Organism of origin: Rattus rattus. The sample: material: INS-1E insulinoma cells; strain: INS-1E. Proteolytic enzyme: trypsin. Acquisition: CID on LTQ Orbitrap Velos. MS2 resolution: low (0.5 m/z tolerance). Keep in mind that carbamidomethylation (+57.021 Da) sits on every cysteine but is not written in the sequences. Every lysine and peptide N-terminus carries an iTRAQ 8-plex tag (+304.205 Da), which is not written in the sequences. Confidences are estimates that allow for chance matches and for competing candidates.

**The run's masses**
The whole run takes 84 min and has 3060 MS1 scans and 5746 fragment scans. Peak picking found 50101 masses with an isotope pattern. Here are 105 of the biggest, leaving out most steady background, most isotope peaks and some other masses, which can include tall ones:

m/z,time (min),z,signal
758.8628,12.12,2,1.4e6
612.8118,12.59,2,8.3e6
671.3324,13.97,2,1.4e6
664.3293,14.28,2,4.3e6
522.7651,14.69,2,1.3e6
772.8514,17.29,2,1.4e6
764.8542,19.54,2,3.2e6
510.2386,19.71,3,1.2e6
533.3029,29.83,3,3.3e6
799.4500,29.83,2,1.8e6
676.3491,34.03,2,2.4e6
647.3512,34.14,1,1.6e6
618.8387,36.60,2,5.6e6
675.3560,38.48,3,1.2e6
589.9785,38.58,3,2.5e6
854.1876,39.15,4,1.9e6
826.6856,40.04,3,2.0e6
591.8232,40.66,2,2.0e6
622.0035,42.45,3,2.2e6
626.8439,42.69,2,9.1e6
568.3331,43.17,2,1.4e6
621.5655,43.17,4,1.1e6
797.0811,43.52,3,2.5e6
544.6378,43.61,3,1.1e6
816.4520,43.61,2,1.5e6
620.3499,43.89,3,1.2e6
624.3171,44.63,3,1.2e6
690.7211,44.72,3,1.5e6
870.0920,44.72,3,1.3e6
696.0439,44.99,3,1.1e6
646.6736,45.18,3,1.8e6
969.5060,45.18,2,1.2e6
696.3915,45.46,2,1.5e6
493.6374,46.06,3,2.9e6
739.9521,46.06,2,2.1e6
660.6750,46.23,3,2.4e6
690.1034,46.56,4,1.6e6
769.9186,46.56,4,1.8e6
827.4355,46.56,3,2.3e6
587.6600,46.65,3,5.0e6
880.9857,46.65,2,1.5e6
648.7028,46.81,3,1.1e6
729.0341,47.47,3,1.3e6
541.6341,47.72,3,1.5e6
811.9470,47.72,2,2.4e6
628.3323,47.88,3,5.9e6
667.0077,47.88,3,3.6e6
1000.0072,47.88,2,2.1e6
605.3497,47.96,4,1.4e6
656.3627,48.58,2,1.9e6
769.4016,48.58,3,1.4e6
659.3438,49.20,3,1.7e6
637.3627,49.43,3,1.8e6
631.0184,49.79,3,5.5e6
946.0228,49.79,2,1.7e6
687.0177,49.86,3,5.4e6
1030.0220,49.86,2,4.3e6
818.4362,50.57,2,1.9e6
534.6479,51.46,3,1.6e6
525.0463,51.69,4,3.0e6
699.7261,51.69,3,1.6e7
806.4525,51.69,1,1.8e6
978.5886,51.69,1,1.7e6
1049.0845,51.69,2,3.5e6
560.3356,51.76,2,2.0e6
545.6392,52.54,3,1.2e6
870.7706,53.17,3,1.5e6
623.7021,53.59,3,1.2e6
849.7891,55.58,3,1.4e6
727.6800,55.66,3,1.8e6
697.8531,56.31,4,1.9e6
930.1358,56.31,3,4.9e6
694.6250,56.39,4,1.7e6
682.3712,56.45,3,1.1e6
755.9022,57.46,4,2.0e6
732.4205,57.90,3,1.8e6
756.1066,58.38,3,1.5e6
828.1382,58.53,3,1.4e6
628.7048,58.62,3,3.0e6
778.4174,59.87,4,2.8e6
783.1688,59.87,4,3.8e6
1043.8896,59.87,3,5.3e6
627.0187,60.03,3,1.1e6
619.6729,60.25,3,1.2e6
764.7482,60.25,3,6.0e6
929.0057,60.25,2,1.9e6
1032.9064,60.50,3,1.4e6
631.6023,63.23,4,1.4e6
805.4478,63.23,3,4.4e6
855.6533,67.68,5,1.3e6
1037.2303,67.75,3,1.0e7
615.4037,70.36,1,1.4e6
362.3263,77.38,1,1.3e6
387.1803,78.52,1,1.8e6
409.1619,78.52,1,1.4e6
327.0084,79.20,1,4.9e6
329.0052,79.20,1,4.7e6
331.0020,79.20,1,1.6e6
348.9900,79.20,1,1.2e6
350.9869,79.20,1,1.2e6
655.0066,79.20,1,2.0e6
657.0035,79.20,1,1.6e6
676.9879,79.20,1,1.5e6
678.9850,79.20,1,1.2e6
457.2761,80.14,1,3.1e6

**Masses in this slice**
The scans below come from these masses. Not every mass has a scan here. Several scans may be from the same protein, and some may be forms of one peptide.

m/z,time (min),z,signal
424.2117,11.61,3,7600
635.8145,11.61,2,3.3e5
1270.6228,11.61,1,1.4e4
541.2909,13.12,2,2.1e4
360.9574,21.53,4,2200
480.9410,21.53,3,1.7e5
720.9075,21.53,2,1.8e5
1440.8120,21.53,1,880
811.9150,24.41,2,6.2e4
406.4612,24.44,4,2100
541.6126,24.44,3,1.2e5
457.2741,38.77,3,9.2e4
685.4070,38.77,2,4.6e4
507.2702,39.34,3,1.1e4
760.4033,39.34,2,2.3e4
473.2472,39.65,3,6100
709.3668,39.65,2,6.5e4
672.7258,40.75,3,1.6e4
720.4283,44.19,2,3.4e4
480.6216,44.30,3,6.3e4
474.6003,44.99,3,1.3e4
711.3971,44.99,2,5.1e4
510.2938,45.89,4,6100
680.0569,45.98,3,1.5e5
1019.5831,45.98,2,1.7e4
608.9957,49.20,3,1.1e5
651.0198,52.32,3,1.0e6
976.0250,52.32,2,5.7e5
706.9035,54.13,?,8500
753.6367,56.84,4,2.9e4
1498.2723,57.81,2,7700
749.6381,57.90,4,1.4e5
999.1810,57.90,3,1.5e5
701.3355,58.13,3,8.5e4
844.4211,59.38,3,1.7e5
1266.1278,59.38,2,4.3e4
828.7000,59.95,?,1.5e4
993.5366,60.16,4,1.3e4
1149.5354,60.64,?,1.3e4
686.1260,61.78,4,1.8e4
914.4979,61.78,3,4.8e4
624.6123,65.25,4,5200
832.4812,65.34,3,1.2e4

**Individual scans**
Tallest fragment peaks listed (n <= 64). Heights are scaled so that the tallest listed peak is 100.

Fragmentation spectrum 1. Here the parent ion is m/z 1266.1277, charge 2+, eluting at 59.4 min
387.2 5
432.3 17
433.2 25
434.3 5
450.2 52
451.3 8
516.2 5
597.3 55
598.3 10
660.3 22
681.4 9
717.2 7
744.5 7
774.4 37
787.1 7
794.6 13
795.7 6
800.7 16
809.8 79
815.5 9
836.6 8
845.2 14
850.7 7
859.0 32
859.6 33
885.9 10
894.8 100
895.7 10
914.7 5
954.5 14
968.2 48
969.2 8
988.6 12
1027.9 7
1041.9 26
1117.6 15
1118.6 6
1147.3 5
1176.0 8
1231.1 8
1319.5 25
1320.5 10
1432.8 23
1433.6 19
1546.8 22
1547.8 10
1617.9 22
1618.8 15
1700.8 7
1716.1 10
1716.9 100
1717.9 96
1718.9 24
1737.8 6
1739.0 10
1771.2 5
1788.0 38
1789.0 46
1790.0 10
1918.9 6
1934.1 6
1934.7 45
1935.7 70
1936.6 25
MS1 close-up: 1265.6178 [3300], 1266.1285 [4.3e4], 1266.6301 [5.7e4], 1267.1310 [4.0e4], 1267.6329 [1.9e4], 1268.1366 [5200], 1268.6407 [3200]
Fragment annotation:
450.2 → y4
597.3 → y5 +F
744.5 → y6 +F
815.5 → y7 +A
1737.8 → y16
433.2 → b1 +Q
681.4 → b3 +TF
794.6 → b4 +I
988.6 → b6 +GH
1117.6 → b7 +E
1319.5 → b9 +SD
1432.8 → b10 +I
1546.8 → b11 +N
774.4 → b11 2+
1617.9 → b12 +A
1716.9 → b13 +V
859.0 → b13 2+
1788.0 → b14 +A
894.8 → b14 2+
968.2 → b15 2+ +F
1147.3 → b18 2+ +FPN
432.3 → y4-H2O
516.2 → b2-H2O
434.3 → b1 M+1
451.3 → y4 M+1
598.3 → y5 M+1
795.7 → b4 M+1
1118.6 → b7 M+1
1320.5 → b9 M+1
1433.6 → b10 M+1
1547.8 → b11 M+1
1618.8 → b12 M+1
1717.9 → b13 M+1
1789.0 → b14 M+1
Assignment: QTFIGHESDINAVAFFPNGY
How sure: confident
Protein: Guanine nucleotide-binding protein G(I)/G(S)/G(T) subunit beta-2 (Gnb2, P54313, Rattus norvegicus)

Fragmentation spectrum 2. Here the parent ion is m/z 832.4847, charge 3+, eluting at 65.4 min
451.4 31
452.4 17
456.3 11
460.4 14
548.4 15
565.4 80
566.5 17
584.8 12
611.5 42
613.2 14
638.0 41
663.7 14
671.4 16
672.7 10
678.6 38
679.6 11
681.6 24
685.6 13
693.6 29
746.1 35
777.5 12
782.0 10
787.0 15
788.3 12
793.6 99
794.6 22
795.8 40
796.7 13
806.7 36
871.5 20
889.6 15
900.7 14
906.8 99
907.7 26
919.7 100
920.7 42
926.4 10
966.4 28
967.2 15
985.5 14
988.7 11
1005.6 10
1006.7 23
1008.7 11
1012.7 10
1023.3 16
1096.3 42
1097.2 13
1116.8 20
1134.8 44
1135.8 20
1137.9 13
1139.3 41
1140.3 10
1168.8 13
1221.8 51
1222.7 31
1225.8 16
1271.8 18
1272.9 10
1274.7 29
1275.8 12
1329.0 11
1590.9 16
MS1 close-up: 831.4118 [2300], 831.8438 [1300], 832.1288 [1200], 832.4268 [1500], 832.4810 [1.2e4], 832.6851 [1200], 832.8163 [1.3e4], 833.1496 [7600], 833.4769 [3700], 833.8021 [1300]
Fragment annotation:
451.4 → y1 +K
678.6 → y3 +LN
793.6 → y4 +D
906.8 → y5 +L
1005.6 → y6 +V
1274.7 → y9 +PDG
638.0 → y9 2+
681.6 → y10 2+ +S
693.6 → b3 +FIQ
806.7 → b4 +L
919.7 → b5 +L
1006.7 → b6 +S
1134.8 → b7 +Q
1221.8 → b8 +S
611.5 → b8 2+
795.8 → b12 2+
889.6 → y5-NH3
1116.8 → b7-H2O
900.7 → b14-H2O 2+
548.4 → y2-NH3 or b2-NH3
565.4 → y2 or b2
966.4 → y15 2+ or b15 2+
988.7 → b6-H2O or y6-NH3
679.6 → y3 M+1
794.6 → y4 M+1
907.7 → y5 M+1
920.7 → b5 M+1
1135.8 → b7 M+1
1222.7 → b8 M+1
1275.8 → y9 M+1
Assignment: FIQLLSQSPDGVLDLNK
How sure: confident
Protein: E2F transcription factor 3 (E2f3, A0A0G2K0V6, Rattus norvegicus)

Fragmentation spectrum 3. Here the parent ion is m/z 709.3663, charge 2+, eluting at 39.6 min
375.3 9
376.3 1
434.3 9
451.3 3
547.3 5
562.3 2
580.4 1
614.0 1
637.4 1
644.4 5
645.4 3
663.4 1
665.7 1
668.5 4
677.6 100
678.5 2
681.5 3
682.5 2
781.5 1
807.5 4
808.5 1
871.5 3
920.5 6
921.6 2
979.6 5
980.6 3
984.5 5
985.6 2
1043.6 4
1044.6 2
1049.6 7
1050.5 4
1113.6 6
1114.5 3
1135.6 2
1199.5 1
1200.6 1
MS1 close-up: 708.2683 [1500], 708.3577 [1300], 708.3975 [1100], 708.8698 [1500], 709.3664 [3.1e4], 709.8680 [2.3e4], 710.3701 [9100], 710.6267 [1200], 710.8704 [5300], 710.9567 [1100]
Fragment annotation:
375.3 → y3 +ISR
871.5 → y7
984.5 → y8 +L
434.3 → b1 +E
547.3 → b2 +L
781.5 → b4 +YA
1043.6 → b6 +M(ox)D
376.3 → y3 M+1
985.6 → y8 M+1
1044.6 → b6 M+1
Assignment: ELYAM(ox)DISR
How sure: probable
Protein: Cordon-bleu WH2 repeat protein-like 1 (Cobll1, A0ABK0LX00, Rattus norvegicus)

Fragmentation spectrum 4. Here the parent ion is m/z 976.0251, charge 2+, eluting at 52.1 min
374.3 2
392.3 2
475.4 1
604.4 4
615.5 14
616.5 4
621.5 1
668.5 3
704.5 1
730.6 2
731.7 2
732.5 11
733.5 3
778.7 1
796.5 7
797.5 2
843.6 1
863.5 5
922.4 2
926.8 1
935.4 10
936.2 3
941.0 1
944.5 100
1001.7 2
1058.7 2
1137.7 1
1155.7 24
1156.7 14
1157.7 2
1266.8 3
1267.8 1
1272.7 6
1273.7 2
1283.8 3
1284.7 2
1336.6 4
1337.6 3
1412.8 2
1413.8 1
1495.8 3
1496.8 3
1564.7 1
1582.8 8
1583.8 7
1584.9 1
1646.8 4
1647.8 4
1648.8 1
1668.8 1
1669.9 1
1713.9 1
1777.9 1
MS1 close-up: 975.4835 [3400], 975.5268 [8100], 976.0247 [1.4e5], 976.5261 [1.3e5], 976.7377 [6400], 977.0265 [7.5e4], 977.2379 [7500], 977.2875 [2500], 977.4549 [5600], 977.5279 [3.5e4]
Fragment annotation:
615.5 → y5
944.5 → y8 +TLD
1155.7 → y11 +PGG
1283.8 → y12 +Q
1412.8 → y13 +E
668.5 → b3 +SM(ox)E
796.5 → b4 +Q
1336.6 → b10
1266.8 → y12-NH3
1646.8 → b13-NH3
616.5 → y5 M+1
797.5 → b4 M+1
1156.7 → y11 M+1
1267.8 → y12-NH3 M+1
1284.7 → y12 M+1
1337.6 → b10 M+1
1413.8 → y13 M+1
1647.8 → b13-NH3 M+1
Assignment: SM(ox)EQPGGTLDLTLIR
How sure: confident
Protein: Transcription intermediary factor 1-beta (Trim28, O08629, Rattus norvegicus)

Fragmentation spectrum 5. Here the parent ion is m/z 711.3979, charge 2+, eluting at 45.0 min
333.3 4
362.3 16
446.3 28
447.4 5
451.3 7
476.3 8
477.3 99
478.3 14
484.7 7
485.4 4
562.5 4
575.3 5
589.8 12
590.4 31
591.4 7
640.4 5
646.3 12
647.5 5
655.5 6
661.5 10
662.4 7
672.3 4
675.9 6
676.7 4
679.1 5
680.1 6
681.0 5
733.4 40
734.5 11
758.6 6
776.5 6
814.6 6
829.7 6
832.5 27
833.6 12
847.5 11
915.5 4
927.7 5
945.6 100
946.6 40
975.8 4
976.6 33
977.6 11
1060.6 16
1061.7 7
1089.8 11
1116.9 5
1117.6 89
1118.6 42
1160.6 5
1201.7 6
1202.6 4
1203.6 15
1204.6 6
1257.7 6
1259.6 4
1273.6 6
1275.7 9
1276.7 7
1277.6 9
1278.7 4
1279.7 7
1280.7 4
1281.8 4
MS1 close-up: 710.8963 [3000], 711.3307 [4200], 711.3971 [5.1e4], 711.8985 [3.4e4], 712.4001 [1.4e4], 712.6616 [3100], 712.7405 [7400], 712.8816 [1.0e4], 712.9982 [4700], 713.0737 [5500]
Fragment annotation:
333.3 → y3 +ASR
446.3 → y4 +I
575.3 → y5 +E
646.3 → y6 +A
733.4 → y7 +S
832.5 → y8 +V
945.6 → y9 +L
1060.6 → y10 +D
362.3 → b1 +G
477.3 → b2 +D
590.4 → b3 +L
776.5 → b5 +VS
847.5 → b6 +A
976.6 → b7 +E
1089.8 → b8 +I
1160.6 → b9 +A
927.7 → y9-H2O
758.6 → b5-H2O
562.5 → a3
661.5 → a4
447.4 → y4 M+1
478.3 → b2 M+1
591.4 → b3 M+1
734.5 → y7 M+1
833.6 → y8 M+1
946.6 → y9 M+1
977.6 → b7 M+1
Assignment: GDLVSAEIASR
How sure: confident
Protein: Proline-rich transmembrane protein 1 (Prrt1, Q6MG82, Rattus norvegicus)

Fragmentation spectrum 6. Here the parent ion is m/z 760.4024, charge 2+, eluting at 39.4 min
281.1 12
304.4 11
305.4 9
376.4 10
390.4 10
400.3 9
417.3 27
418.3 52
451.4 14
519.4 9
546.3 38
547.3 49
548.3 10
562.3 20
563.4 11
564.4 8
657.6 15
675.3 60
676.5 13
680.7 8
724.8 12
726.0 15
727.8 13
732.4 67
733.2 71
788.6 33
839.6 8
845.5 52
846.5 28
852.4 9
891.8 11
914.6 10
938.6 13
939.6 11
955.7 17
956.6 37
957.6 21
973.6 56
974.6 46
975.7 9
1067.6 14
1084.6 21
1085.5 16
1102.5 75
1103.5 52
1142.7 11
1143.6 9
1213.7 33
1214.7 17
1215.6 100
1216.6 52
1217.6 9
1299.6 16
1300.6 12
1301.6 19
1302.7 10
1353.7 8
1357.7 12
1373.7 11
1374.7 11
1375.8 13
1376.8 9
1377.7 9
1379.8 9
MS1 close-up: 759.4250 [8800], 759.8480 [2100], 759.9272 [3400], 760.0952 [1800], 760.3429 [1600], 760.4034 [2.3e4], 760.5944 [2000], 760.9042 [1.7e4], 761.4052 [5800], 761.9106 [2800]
Fragment annotation:
417.3 → y3 +NQR
546.3 → y4 +E
675.3 → y5 +E
732.4 → y6 +G
973.6 → y8 +QL
1102.5 → y9 +E
418.3 → b1 +L
547.3 → b2 +E
788.6 → b4 +QL
956.6 → b6-H2O
390.4 → a1
519.4 → a2
845.5 → y7 or b5
548.3 → b2 M+1
676.5 → y5 M+1
957.6 → b6-H2O M+1
Assignment: LEQLGEENQR
How sure: confident
Protein: Disks large homolog 5 (Dlg5, A0A8I6GLX4, Rattus norvegicus)

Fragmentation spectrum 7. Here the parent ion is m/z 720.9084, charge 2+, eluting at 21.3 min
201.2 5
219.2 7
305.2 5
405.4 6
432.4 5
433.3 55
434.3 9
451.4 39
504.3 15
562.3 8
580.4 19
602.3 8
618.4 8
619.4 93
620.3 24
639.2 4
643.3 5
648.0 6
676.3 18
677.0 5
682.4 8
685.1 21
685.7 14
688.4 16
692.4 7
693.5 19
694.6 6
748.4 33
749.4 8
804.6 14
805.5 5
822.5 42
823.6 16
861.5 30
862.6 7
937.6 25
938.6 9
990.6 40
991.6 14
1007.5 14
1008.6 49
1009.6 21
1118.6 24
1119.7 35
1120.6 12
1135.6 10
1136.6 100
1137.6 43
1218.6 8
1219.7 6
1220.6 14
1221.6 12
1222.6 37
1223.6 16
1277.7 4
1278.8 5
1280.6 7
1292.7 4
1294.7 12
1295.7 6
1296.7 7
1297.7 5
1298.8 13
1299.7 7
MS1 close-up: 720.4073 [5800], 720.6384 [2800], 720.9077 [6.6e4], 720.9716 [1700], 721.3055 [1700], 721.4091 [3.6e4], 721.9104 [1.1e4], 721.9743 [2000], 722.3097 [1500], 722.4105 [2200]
Fragment annotation:
451.4 → y1 +K
580.4 → y2 +E
693.5 → y3 +I
822.5 → y4 +E
937.6 → y5 +D
1008.6 → y6 +A
433.3 → b1 +Q
504.3 → b2 +A
619.4 → b3 +D
748.4 → b4 +E
861.5 → b5 +I
990.6 → b6 +E
562.3 → y2-H2O
602.3 → b3-NH3
405.4 → a1
620.3 → b3 M+1
694.6 → y3 M+1
749.4 → b4 M+1
823.6 → y4 M+1
862.6 → b5 M+1
938.6 → y5 M+1
1009.6 → y6 M+1
Assignment: QADEIEK
How sure: confident
Protein: Actin related protein 2/3 complex, subunit 4 (Arpc4, A0ABZ3NNN1, Rattus norvegicus)

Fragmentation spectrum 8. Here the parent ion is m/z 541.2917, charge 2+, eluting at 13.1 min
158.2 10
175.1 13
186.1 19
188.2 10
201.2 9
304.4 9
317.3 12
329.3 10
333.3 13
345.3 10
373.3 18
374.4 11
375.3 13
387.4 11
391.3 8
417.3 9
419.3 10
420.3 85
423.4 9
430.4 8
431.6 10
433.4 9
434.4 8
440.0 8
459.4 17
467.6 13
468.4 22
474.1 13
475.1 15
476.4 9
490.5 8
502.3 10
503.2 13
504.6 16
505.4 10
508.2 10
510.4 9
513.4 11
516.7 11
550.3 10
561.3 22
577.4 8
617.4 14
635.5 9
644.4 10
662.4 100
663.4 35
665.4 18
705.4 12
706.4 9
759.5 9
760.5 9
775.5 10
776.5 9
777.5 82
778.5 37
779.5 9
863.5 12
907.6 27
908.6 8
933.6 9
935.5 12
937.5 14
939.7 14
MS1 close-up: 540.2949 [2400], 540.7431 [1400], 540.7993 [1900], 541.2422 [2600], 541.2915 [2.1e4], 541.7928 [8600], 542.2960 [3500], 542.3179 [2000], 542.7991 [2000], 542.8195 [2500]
Fragment annotation:
175.1 → y1 +R
417.3 → y3 +LE
561.3 → y5 +SG
662.4 → y6 +T
420.3 → b1 +D
665.4 → b4 +TSG
907.6 → b6 +LE
644.4 → y6-H2O
503.2 → b2-H2O
663.4 → y6 M+1
908.6 → b6 M+1
Assignment: DTSGLER
How sure: confident
Protein: Pinin (Pnn, D3ZAY8, Rattus norvegicus)

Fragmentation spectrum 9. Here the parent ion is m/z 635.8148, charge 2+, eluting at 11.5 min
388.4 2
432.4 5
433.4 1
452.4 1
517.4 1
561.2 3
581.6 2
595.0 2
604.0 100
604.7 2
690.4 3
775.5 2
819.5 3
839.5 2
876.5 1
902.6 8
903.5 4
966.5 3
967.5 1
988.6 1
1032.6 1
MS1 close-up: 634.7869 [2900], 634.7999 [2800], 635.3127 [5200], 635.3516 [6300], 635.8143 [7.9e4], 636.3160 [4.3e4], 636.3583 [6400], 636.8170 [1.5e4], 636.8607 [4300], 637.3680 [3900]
Fragment annotation:
432.4 → y4
561.2 → y5 +E
690.4 → y6 +E
819.5 → y7 +E
452.4 → b1 +M(ox)
839.5 → b4 +EEE
433.4 → y4 M+1
Assignment: M(ox)EEETGVR
How sure: probable
Protein: Pinin (Pnn, D3ZAY8, Rattus norvegicus)

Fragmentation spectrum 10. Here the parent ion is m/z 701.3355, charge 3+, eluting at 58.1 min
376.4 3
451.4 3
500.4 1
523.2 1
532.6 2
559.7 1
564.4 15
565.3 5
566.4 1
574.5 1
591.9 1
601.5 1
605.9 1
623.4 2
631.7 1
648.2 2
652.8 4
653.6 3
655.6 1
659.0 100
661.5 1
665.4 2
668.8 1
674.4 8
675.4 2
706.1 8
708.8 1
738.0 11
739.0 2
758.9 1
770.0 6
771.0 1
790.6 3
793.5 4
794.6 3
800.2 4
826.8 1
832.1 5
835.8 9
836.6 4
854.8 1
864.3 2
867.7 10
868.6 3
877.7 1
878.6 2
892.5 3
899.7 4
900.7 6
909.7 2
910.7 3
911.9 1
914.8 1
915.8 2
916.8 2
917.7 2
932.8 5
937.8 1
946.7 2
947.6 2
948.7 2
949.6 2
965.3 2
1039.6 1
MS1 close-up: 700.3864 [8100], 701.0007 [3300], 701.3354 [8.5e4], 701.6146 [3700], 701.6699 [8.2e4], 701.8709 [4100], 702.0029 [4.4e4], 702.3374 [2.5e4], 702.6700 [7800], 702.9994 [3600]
Fragment annotation: nothing assigned
Assignment: unidentified

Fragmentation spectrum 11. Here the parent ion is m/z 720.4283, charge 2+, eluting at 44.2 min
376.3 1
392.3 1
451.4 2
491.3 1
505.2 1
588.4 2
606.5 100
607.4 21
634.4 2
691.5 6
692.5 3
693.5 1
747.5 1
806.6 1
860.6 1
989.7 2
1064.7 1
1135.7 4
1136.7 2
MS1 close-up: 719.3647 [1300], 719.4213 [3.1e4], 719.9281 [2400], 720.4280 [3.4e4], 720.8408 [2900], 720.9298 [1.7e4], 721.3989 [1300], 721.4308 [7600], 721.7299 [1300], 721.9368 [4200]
Fragment annotation:
451.4 → y1 +K
376.3 → b1 +A
634.4 → b3 +EE
747.5 → b4 +I
860.6 → b5 +L
989.7 → b6 +E
606.5 → a3
Assignment: AEEILEK
How sure: confident
Protein: Large ribosomal subunit protein uL5 (Rpl11, P62914, Rattus norvegicus)

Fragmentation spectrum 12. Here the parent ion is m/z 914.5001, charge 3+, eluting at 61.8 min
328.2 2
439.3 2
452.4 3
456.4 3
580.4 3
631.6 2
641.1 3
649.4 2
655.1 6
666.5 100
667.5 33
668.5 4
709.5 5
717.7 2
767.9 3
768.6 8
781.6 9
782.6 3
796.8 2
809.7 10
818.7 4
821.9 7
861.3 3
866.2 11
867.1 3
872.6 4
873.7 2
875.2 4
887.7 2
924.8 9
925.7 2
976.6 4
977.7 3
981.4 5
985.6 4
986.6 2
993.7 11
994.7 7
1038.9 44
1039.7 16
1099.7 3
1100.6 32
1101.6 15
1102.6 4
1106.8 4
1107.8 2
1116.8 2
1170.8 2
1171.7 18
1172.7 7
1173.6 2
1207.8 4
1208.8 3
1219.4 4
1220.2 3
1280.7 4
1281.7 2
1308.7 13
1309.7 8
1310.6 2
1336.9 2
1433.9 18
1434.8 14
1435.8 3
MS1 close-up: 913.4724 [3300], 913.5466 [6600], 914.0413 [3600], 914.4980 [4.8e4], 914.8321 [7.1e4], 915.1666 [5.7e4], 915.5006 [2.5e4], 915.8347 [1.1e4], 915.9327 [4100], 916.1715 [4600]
Fragment annotation:
456.4 → y4
666.5 → y6 +PL
781.6 → y7 +D
993.7 → y9 +VL
1106.8 → y10 +I
1207.8 → y11 +T
1336.9 → y12 +E
1433.9 → y13 +P
452.4 → b1 +F
580.4 → b2 +Q
709.5 → b3 +E
872.6 → b4 +Y
985.6 → b5 +I
1100.6 → b6 +D
1171.7 → b7 +A
1308.7 → b8 +H
655.1 → b8 2+
767.9 → b10 2+ +PE
818.7 → b11 2+ +T
875.2 → b12 2+ +I
924.8 → b13 2+ +V
1038.9 → b15 2+ +LD
439.3 → y4-NH3
809.7 → b11-H2O 2+
866.2 → b12-H2O 2+
667.5 → y6 M+1
782.6 → y7 M+1
873.7 → b4 M+1
986.6 → b5 M+1
994.7 → y9 M+1
1101.6 → b6 M+1
1107.8 → y10 M+1
1172.7 → b7 M+1
1208.8 → y11 M+1
1309.7 → b8 M+1
1434.8 → y13 M+1
Assignment: FQEYIDAHPETIVLDPLPAIR
How sure: confident
Protein: Inositol-tetrakisphosphate 1-kinase (Itpk1, A0A0G2K7L4, Rattus norvegicus)

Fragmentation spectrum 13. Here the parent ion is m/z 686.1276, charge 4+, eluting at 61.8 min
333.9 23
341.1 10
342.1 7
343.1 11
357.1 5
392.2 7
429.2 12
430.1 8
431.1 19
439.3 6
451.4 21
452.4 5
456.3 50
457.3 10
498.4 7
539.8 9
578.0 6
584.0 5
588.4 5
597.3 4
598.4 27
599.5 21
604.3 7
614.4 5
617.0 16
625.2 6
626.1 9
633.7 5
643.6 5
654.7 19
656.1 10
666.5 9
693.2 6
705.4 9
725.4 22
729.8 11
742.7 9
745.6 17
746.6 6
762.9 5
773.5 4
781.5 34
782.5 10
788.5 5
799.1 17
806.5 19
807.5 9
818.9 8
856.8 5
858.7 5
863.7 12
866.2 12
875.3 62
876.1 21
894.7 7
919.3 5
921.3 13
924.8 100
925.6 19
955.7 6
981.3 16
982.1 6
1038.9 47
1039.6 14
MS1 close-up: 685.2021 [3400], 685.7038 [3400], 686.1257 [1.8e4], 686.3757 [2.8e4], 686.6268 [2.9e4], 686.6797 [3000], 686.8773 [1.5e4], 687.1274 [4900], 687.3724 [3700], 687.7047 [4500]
The same neutral mass as scan 12, at another charge and at about the same time. The peaks in common include scan 12's b11 2+, b12 2+, b13 2+, b15 2+, y4, y6 and y7.
Fragment annotation:
456.3 → y4
666.5 → y6 +PL
333.9 → y6 2+
781.5 → y7 +D
894.7 → y8 +L
604.3 → y11 2+ +TIV
818.9 → b11 2+
875.3 → b12 2+ +I
924.8 → b13 2+ +V
981.3 → b14 2+ +L
1038.9 → b15 2+ +D
457.3 → y4 M+1
782.5 → y7 M+1
Assignment: FQEYIDAHPETIVLDPLPAIR
How sure: probable
Protein: Inositol-tetrakisphosphate 1-kinase (Itpk1, A0A0G2K7L4, Rattus norvegicus)

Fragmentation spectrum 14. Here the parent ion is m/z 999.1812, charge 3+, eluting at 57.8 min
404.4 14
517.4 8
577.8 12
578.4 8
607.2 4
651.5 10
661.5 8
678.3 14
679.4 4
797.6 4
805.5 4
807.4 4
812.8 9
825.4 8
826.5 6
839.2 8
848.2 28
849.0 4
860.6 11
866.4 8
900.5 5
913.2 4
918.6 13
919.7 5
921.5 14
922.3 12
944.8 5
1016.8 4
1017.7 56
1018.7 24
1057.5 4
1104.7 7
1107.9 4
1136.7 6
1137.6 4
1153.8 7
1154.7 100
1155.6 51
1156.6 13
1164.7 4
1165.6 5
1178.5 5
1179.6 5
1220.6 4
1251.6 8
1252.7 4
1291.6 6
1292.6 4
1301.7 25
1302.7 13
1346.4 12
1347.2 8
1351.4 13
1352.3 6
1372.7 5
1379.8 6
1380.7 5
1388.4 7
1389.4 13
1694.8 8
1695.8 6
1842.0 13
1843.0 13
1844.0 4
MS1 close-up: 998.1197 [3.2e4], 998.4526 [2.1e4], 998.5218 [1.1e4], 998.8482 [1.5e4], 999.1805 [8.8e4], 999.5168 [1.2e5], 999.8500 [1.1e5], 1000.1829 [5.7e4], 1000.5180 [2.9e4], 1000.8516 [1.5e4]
Fragment annotation:
1057.5 → y6
1154.7 → y7 +P
577.8 → y7 2+
1301.7 → y8 +F
651.5 → y8 2+
1372.7 → y9 +A
404.4 → b1 +V
517.4 → b2 +L
661.5 → b4 +GS
805.5 → b6 +GS
918.6 → b7 +L
1017.7 → b8 +V
1104.7 → b9 +S
1379.8 → b11 +M(ox)Q
812.8 → b13 2+ +DE
1694.8 → b14 +A
848.2 → b14 2+
1842.0 → b15 +F
921.5 → b15 2+
1351.4 → b20 2+
1136.7 → y7-H2O
900.5 → b7-H2O
839.2 → b14-H2O 2+
919.7 → b7 M+1
1018.7 → b8 M+1
1155.6 → y7 M+1
1302.7 → y8 M+1
1380.7 → b11 M+1
1695.8 → b14 M+1
1843.0 → b15 M+1
Assignment: VLGSGSLVSM(ox)QDEAFPACKVEF
How sure: confident
Protein: Microtubule-associated protein 1S (Map1s, P0C5W1, Rattus norvegicus)

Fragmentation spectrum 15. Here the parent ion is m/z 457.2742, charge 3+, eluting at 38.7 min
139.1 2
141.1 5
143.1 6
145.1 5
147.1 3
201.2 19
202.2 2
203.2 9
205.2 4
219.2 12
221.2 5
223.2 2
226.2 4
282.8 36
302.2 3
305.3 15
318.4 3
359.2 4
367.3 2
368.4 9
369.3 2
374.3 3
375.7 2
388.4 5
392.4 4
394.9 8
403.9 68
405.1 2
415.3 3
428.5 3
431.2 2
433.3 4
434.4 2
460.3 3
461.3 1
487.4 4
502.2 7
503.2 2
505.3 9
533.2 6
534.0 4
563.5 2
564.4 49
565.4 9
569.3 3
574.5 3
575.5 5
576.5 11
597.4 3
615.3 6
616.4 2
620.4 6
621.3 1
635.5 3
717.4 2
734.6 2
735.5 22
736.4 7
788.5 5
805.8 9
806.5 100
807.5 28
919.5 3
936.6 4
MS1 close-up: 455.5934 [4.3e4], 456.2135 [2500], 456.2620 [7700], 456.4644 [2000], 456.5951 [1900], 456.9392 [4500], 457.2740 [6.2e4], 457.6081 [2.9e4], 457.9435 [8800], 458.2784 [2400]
Fragment annotation:
226.2 → y1 2+ +K
564.4 → y2 +L
282.8 → y2 2+
635.5 → y3 +A
375.7 → y4 2+ +D
392.4 → b1 +S
505.3 → b2 +L
620.4 → b3 +D
735.5 → b4 +D
368.4 → b4 2+
806.5 → b5 +A
403.9 → b5 2+
919.5 → b6 +L
460.3 → b6 2+
487.4 → b2-H2O
717.4 → b4-H2O
565.4 → y2 M+1
621.3 → b3 M+1
736.4 → b4 M+1
807.5 → b5 M+1
Assignment: SLDDALK
How sure: confident
Protein: Rho guanine nucleotide exchange factor 17 (Arhgef17, A0A0G2JXT9, Rattus norvegicus)

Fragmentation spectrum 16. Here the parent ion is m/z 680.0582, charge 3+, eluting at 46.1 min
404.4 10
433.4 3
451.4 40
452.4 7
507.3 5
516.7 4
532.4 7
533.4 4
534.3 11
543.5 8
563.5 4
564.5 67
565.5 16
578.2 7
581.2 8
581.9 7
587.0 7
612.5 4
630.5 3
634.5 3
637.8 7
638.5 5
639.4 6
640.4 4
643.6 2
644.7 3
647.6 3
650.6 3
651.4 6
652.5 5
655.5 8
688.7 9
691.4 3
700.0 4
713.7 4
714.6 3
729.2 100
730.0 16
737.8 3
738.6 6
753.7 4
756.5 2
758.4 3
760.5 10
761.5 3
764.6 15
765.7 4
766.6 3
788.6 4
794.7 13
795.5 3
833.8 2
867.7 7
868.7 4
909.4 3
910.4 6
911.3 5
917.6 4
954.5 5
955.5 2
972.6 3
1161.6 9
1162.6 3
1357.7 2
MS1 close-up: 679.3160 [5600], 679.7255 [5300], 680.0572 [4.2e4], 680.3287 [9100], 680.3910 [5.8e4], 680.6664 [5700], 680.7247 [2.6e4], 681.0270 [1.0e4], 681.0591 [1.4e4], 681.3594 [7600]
Fragment annotation:
451.4 → y1 +K
564.5 → y2 +L
764.6 → y4 +TV
404.4 → b1 +V
532.4 → b2 +Q
788.6 → b4 +QQ
917.6 → b5 +E
1161.6 → b7 +DE
688.7 → b9 2+ +IT
794.7 → b11 2+ +VL
1357.7 → b9-H2O
729.2 → b10-H2O 2+
760.5 → a4
452.4 → y1 M+1
565.5 → y2 M+1
765.7 → y4 M+1
1162.6 → b7 M+1
Assignment: VQQQEDEITVLK
How sure: confident
Protein: Echinoderm microtubule-associated protein-like 4 (Eml4, A0A0G2K2Z0, Rattus norvegicus)

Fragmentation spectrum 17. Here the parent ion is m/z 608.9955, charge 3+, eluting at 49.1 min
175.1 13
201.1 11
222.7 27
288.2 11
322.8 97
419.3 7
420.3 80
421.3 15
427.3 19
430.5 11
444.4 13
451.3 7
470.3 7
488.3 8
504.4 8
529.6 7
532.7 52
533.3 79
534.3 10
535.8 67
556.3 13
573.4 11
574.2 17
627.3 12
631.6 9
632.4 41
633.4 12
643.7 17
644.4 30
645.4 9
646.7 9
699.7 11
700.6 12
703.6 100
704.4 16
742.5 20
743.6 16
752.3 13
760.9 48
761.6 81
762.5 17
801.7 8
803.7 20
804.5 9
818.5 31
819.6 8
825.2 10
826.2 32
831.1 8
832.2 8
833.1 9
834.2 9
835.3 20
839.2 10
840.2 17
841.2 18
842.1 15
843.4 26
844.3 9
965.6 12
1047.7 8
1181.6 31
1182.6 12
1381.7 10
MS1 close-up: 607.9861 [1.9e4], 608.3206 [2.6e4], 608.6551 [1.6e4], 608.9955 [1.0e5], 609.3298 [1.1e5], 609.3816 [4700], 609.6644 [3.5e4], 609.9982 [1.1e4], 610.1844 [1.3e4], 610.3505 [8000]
Fragment annotation:
175.1 → y1 +R
444.4 → y3 +IR
222.7 → y3 2+
573.4 → y4 +E
644.4 → y5 +A
322.8 → y5 2+
504.4 → y8 2+ +FTD
532.7 → y9 2+ +G
703.6 → y12 2+ +LVE
420.3 → b1 +D
533.3 → b2 +L
632.4 → b3 +V
761.6 → b4 +E
818.5 → b5 +G
965.6 → b6 +F
1181.6 → b8 +TD
1381.7 → b10 +AE
826.2 → b12 2+ +IR
427.3 → y3-NH3
421.3 → b1 M+1
534.3 → b2 M+1
633.4 → b3 M+1
645.4 → y5 M+1
762.5 → b4 M+1
819.6 → b5 M+1
1182.6 → b8 M+1
Assignment: DLVEGFTDAEIRR
How sure: confident
Protein: Chromodomain helicase DNA binding protein 2 (Chd2, A0A0G2KA92, Rattus norvegicus)

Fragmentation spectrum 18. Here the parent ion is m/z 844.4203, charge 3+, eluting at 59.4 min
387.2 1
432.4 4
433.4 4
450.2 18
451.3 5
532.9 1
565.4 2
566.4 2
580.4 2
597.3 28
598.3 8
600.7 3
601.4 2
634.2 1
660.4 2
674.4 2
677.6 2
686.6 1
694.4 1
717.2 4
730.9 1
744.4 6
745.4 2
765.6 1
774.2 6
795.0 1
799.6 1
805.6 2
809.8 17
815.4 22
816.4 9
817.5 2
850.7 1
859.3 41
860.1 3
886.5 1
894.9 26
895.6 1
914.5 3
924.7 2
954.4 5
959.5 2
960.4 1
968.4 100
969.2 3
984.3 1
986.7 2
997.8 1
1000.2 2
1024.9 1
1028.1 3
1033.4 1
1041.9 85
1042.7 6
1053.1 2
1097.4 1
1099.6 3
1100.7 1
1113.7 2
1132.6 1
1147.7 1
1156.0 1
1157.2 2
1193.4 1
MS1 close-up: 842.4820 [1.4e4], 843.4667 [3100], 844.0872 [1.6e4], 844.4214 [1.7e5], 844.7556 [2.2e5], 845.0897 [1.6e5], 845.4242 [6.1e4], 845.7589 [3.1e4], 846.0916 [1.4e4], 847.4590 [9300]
Same neutral mass as scan 1, in a different charge state and at about the same time. Shared peaks include that scan's b11 2+, b13 2+, b14 2+, b15 2+, y4, y5, y6 and y7.
Fragment annotation:
450.2 → y4
597.3 → y5 +F
744.4 → y6 +F
815.4 → y7 +A
914.5 → y8 +V
717.2 → b10 2+
774.2 → b11 2+ +N
809.8 → b12 2+ +A
859.3 → b13 2+ +V
894.9 → b14 2+ +A
968.4 → b15 2+ +F
1041.9 → b16 2+ +F
580.4 → y5-NH3
451.3 → y4 M+1
598.3 → y5 M+1
745.4 → y6 M+1
816.4 → y7 M+1
Assignment: QTFIGHESDINAVAFFPNGY
How sure: probable
Protein: Guanine nucleotide-binding protein G(I)/G(S)/G(T) subunit beta-2 (Gnb2, P54313, Rattus norvegicus)

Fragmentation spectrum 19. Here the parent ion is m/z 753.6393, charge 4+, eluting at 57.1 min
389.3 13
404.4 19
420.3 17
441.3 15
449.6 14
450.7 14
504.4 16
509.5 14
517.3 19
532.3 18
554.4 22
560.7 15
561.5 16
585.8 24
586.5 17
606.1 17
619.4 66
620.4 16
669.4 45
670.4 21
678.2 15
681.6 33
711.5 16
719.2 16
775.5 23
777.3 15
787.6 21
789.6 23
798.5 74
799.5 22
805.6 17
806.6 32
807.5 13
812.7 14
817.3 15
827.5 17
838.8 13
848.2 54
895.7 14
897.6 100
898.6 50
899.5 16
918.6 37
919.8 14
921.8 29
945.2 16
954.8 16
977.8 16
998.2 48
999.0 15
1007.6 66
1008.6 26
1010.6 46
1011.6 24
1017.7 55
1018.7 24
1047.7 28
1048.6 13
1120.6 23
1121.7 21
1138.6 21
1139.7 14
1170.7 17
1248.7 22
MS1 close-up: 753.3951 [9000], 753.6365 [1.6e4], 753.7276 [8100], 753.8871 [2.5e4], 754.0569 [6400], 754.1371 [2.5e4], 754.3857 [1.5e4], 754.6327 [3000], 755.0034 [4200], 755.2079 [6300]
Fragment annotation:
1170.7 → y7
954.8 → y13 2+
998.2 → y14 2+ +S
1047.7 → y15 2+ +V
404.4 → b1 +V
517.3 → b2 +L
805.6 → b6
918.6 → b7 +L
1017.7 → b8 +V
812.7 → b13 2+
848.2 → b14 2+ +A
921.8 → b15 2+ +F
681.6 → b11-H2O 2+
919.8 → b7 M+1
1018.7 → b8 M+1
Assignment: VLGSGSLVSM(ox)QDEAFP(ox)ACKVEF
How sure: unlikely
Protein: Microtubule-associated protein 1S (Map1s, P0C5W1, Rattus norvegicus), if the peptide is right

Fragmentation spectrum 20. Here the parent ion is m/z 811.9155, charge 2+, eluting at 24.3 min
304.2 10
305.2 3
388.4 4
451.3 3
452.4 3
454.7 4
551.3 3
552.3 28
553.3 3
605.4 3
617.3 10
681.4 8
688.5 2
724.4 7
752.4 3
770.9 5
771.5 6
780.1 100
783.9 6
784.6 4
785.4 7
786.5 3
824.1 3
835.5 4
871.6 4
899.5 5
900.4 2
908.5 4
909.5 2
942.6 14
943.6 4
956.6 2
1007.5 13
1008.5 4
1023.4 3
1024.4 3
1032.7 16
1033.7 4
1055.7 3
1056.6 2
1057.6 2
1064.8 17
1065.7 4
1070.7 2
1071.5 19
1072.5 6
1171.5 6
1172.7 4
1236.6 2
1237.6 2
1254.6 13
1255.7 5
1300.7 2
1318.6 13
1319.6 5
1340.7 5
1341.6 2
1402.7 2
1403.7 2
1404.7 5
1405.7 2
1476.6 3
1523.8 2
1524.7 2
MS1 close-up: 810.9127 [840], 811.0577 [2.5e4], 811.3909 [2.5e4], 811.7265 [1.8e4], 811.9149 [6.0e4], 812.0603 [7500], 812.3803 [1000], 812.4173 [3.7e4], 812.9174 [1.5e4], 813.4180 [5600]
Fragment annotation:
451.3 → y1 +K
552.3 → y2 +T
871.6 → y5 +FGD
942.6 → y6 +A
1171.5 → y8 +ND
681.4 → b3 +M(ox)ND
752.4 → b4 +A
899.5 → b5 +F
956.6 → b6 +G
1071.5 → b7 +D
553.3 → y2 M+1
900.4 → b5 M+1
943.6 → y6 M+1
1072.5 → b7 M+1
Assignment: M(ox)NDAFGDTK
How sure: confident
Protein: Transcription intermediary factor 1-beta (Trim28, O08629, Rattus norvegicus)

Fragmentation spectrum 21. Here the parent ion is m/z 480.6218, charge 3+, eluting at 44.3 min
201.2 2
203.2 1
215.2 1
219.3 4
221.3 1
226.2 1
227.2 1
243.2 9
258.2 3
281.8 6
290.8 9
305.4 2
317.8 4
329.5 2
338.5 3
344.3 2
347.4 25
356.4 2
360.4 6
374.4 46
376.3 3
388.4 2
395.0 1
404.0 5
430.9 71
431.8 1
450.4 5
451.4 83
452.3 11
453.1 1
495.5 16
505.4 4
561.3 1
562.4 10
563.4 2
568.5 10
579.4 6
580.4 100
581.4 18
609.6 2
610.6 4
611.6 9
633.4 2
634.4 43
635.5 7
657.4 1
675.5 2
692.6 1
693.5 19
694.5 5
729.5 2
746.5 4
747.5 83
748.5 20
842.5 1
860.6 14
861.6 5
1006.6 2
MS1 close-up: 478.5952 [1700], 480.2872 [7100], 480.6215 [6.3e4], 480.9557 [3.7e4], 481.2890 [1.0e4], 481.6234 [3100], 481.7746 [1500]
The same neutral mass as scan 11, at another charge and at about the same time. Shared peaks include scan 11's b1, b3, b4, b5 and y1.
Fragment annotation:
451.4 → y1 +K
580.4 → y2 +E
290.8 → y2 2+
693.5 → y3 +L
347.4 → y3 2+
404.0 → y4 2+ +I
376.3 → b1 +A
505.4 → b2 +E
634.4 → b3 +E
747.5 → b4 +I
374.4 → b4 2+
860.6 → b5 +L
430.9 → b5 2+
495.5 → b6 2+ +E
562.4 → y2-H2O
729.5 → b4-H2O
452.3 → y1 M+1
563.4 → y2-H2O M+1
581.4 → y2 M+1
635.5 → b3 M+1
694.5 → y3 M+1
748.5 → b4 M+1
861.6 → b5 M+1
Assignment: AEEILEK
How sure: confident
Protein: Large ribosomal subunit protein uL5 (Rpl11, P62914, Rattus norvegicus)

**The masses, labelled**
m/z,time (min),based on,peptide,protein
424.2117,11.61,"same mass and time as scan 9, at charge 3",M(ox)EEETGVR,Pnn
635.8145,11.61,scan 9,M(ox)EEETGVR,Pnn
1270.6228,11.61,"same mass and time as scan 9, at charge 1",M(ox)EEETGVR,Pnn
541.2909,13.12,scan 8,DTSGLER,Pnn
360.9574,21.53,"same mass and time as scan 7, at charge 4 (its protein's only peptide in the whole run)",QADEIEK,Arpc4 (rests on one peptide)
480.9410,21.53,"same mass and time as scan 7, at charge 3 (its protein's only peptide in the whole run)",QADEIEK,Arpc4 (rests on one peptide)
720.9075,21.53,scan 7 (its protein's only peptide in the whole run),QADEIEK,Arpc4 (rests on one peptide)
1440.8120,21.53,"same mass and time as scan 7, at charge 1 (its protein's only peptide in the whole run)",QADEIEK,Arpc4 (rests on one peptide)
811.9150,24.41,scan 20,M(ox)NDAFGDTK,Trim28
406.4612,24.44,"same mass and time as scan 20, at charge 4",M(ox)NDAFGDTK,Trim28
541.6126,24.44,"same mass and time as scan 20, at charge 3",M(ox)NDAFGDTK,Trim28
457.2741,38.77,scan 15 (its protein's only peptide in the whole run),SLDDALK,Arhgef17 (rests on one peptide)
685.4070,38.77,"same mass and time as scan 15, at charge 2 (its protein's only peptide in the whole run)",SLDDALK,Arhgef17 (rests on one peptide)
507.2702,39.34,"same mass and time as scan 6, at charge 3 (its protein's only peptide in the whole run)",LEQLGEENQR,Dlg5 (rests on one peptide)
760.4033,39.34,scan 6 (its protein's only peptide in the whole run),LEQLGEENQR,Dlg5 (rests on one peptide)
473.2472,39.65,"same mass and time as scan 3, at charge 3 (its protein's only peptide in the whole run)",ELYAM(ox)DISR,Cobll1 (rests on one peptide)
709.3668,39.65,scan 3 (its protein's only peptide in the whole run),ELYAM(ox)DISR,Cobll1 (rests on one peptide)
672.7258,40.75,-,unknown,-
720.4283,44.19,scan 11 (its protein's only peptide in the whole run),AEEILEK,Rpl11 (rests on one peptide)
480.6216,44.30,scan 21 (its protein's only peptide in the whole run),AEEILEK,Rpl11 (rests on one peptide)
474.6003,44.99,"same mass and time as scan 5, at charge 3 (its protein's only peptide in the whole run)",GDLVSAEIASR,Prrt1 (rests on one peptide)
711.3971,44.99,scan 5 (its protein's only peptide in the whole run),GDLVSAEIASR,Prrt1 (rests on one peptide)
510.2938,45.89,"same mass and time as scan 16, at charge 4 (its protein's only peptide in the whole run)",VQQQEDEITVLK,Eml4 (rests on one peptide)
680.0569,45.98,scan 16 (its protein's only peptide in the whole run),VQQQEDEITVLK,Eml4 (rests on one peptide)
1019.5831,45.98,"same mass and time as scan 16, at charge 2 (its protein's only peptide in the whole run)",VQQQEDEITVLK,Eml4 (rests on one peptide)
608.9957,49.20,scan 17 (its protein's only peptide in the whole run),DLVEGFTDAEIRR,Chd2 (rests on one peptide)
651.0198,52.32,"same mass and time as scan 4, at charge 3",SM(ox)EQPGGTLDLTLIR,Trim28
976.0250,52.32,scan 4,SM(ox)EQPGGTLDLTLIR,Trim28
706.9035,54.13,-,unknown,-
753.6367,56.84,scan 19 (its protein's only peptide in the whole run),VLGSGSLVSM(ox)QDEAFP(ox)ACKVEF (only a guess),"Map1s, if the peptide is right (rests on one peptide)"
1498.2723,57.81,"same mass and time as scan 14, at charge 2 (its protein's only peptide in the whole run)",VLGSGSLVSM(ox)QDEAFPACKVEF,Map1s (rests on one peptide)
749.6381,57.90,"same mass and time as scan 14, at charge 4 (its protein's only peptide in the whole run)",VLGSGSLVSM(ox)QDEAFPACKVEF,Map1s (rests on one peptide)
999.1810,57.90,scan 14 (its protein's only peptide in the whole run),VLGSGSLVSM(ox)QDEAFPACKVEF,Map1s (rests on one peptide)
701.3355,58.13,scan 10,unknown,-
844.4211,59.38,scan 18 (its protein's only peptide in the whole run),QTFIGHESDINAVAFFPNGY,Gnb2 (rests on one peptide)
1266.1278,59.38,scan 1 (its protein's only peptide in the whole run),QTFIGHESDINAVAFFPNGY,Gnb2 (rests on one peptide)
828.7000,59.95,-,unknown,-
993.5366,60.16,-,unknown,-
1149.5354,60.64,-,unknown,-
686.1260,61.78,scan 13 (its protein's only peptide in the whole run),FQEYIDAHPETIVLDPLPAIR,Itpk1 (rests on one peptide)
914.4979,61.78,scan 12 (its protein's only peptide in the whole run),FQEYIDAHPETIVLDPLPAIR,Itpk1 (rests on one peptide)
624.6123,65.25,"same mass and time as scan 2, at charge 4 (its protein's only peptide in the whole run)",FIQLLSQSPDGVLDLNK,E2f3 (rests on one peptide)
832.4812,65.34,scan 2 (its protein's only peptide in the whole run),FIQLLSQSPDGVLDLNK,E2f3 (rests on one peptide)

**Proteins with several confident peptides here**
- Scans 4 and 20: 2 peptides of Transcription intermediary factor 1-beta (Trim28, O08629, Rattus norvegicus). These scans cover residues 731-745 and 797-805 of its 835 residues.
- Scans 8 and 9: 2 peptides of Pinin (Pnn, D3ZAY8, Rattus norvegicus). These scans cover residues 365-372 and 668-674 of its 729 residues.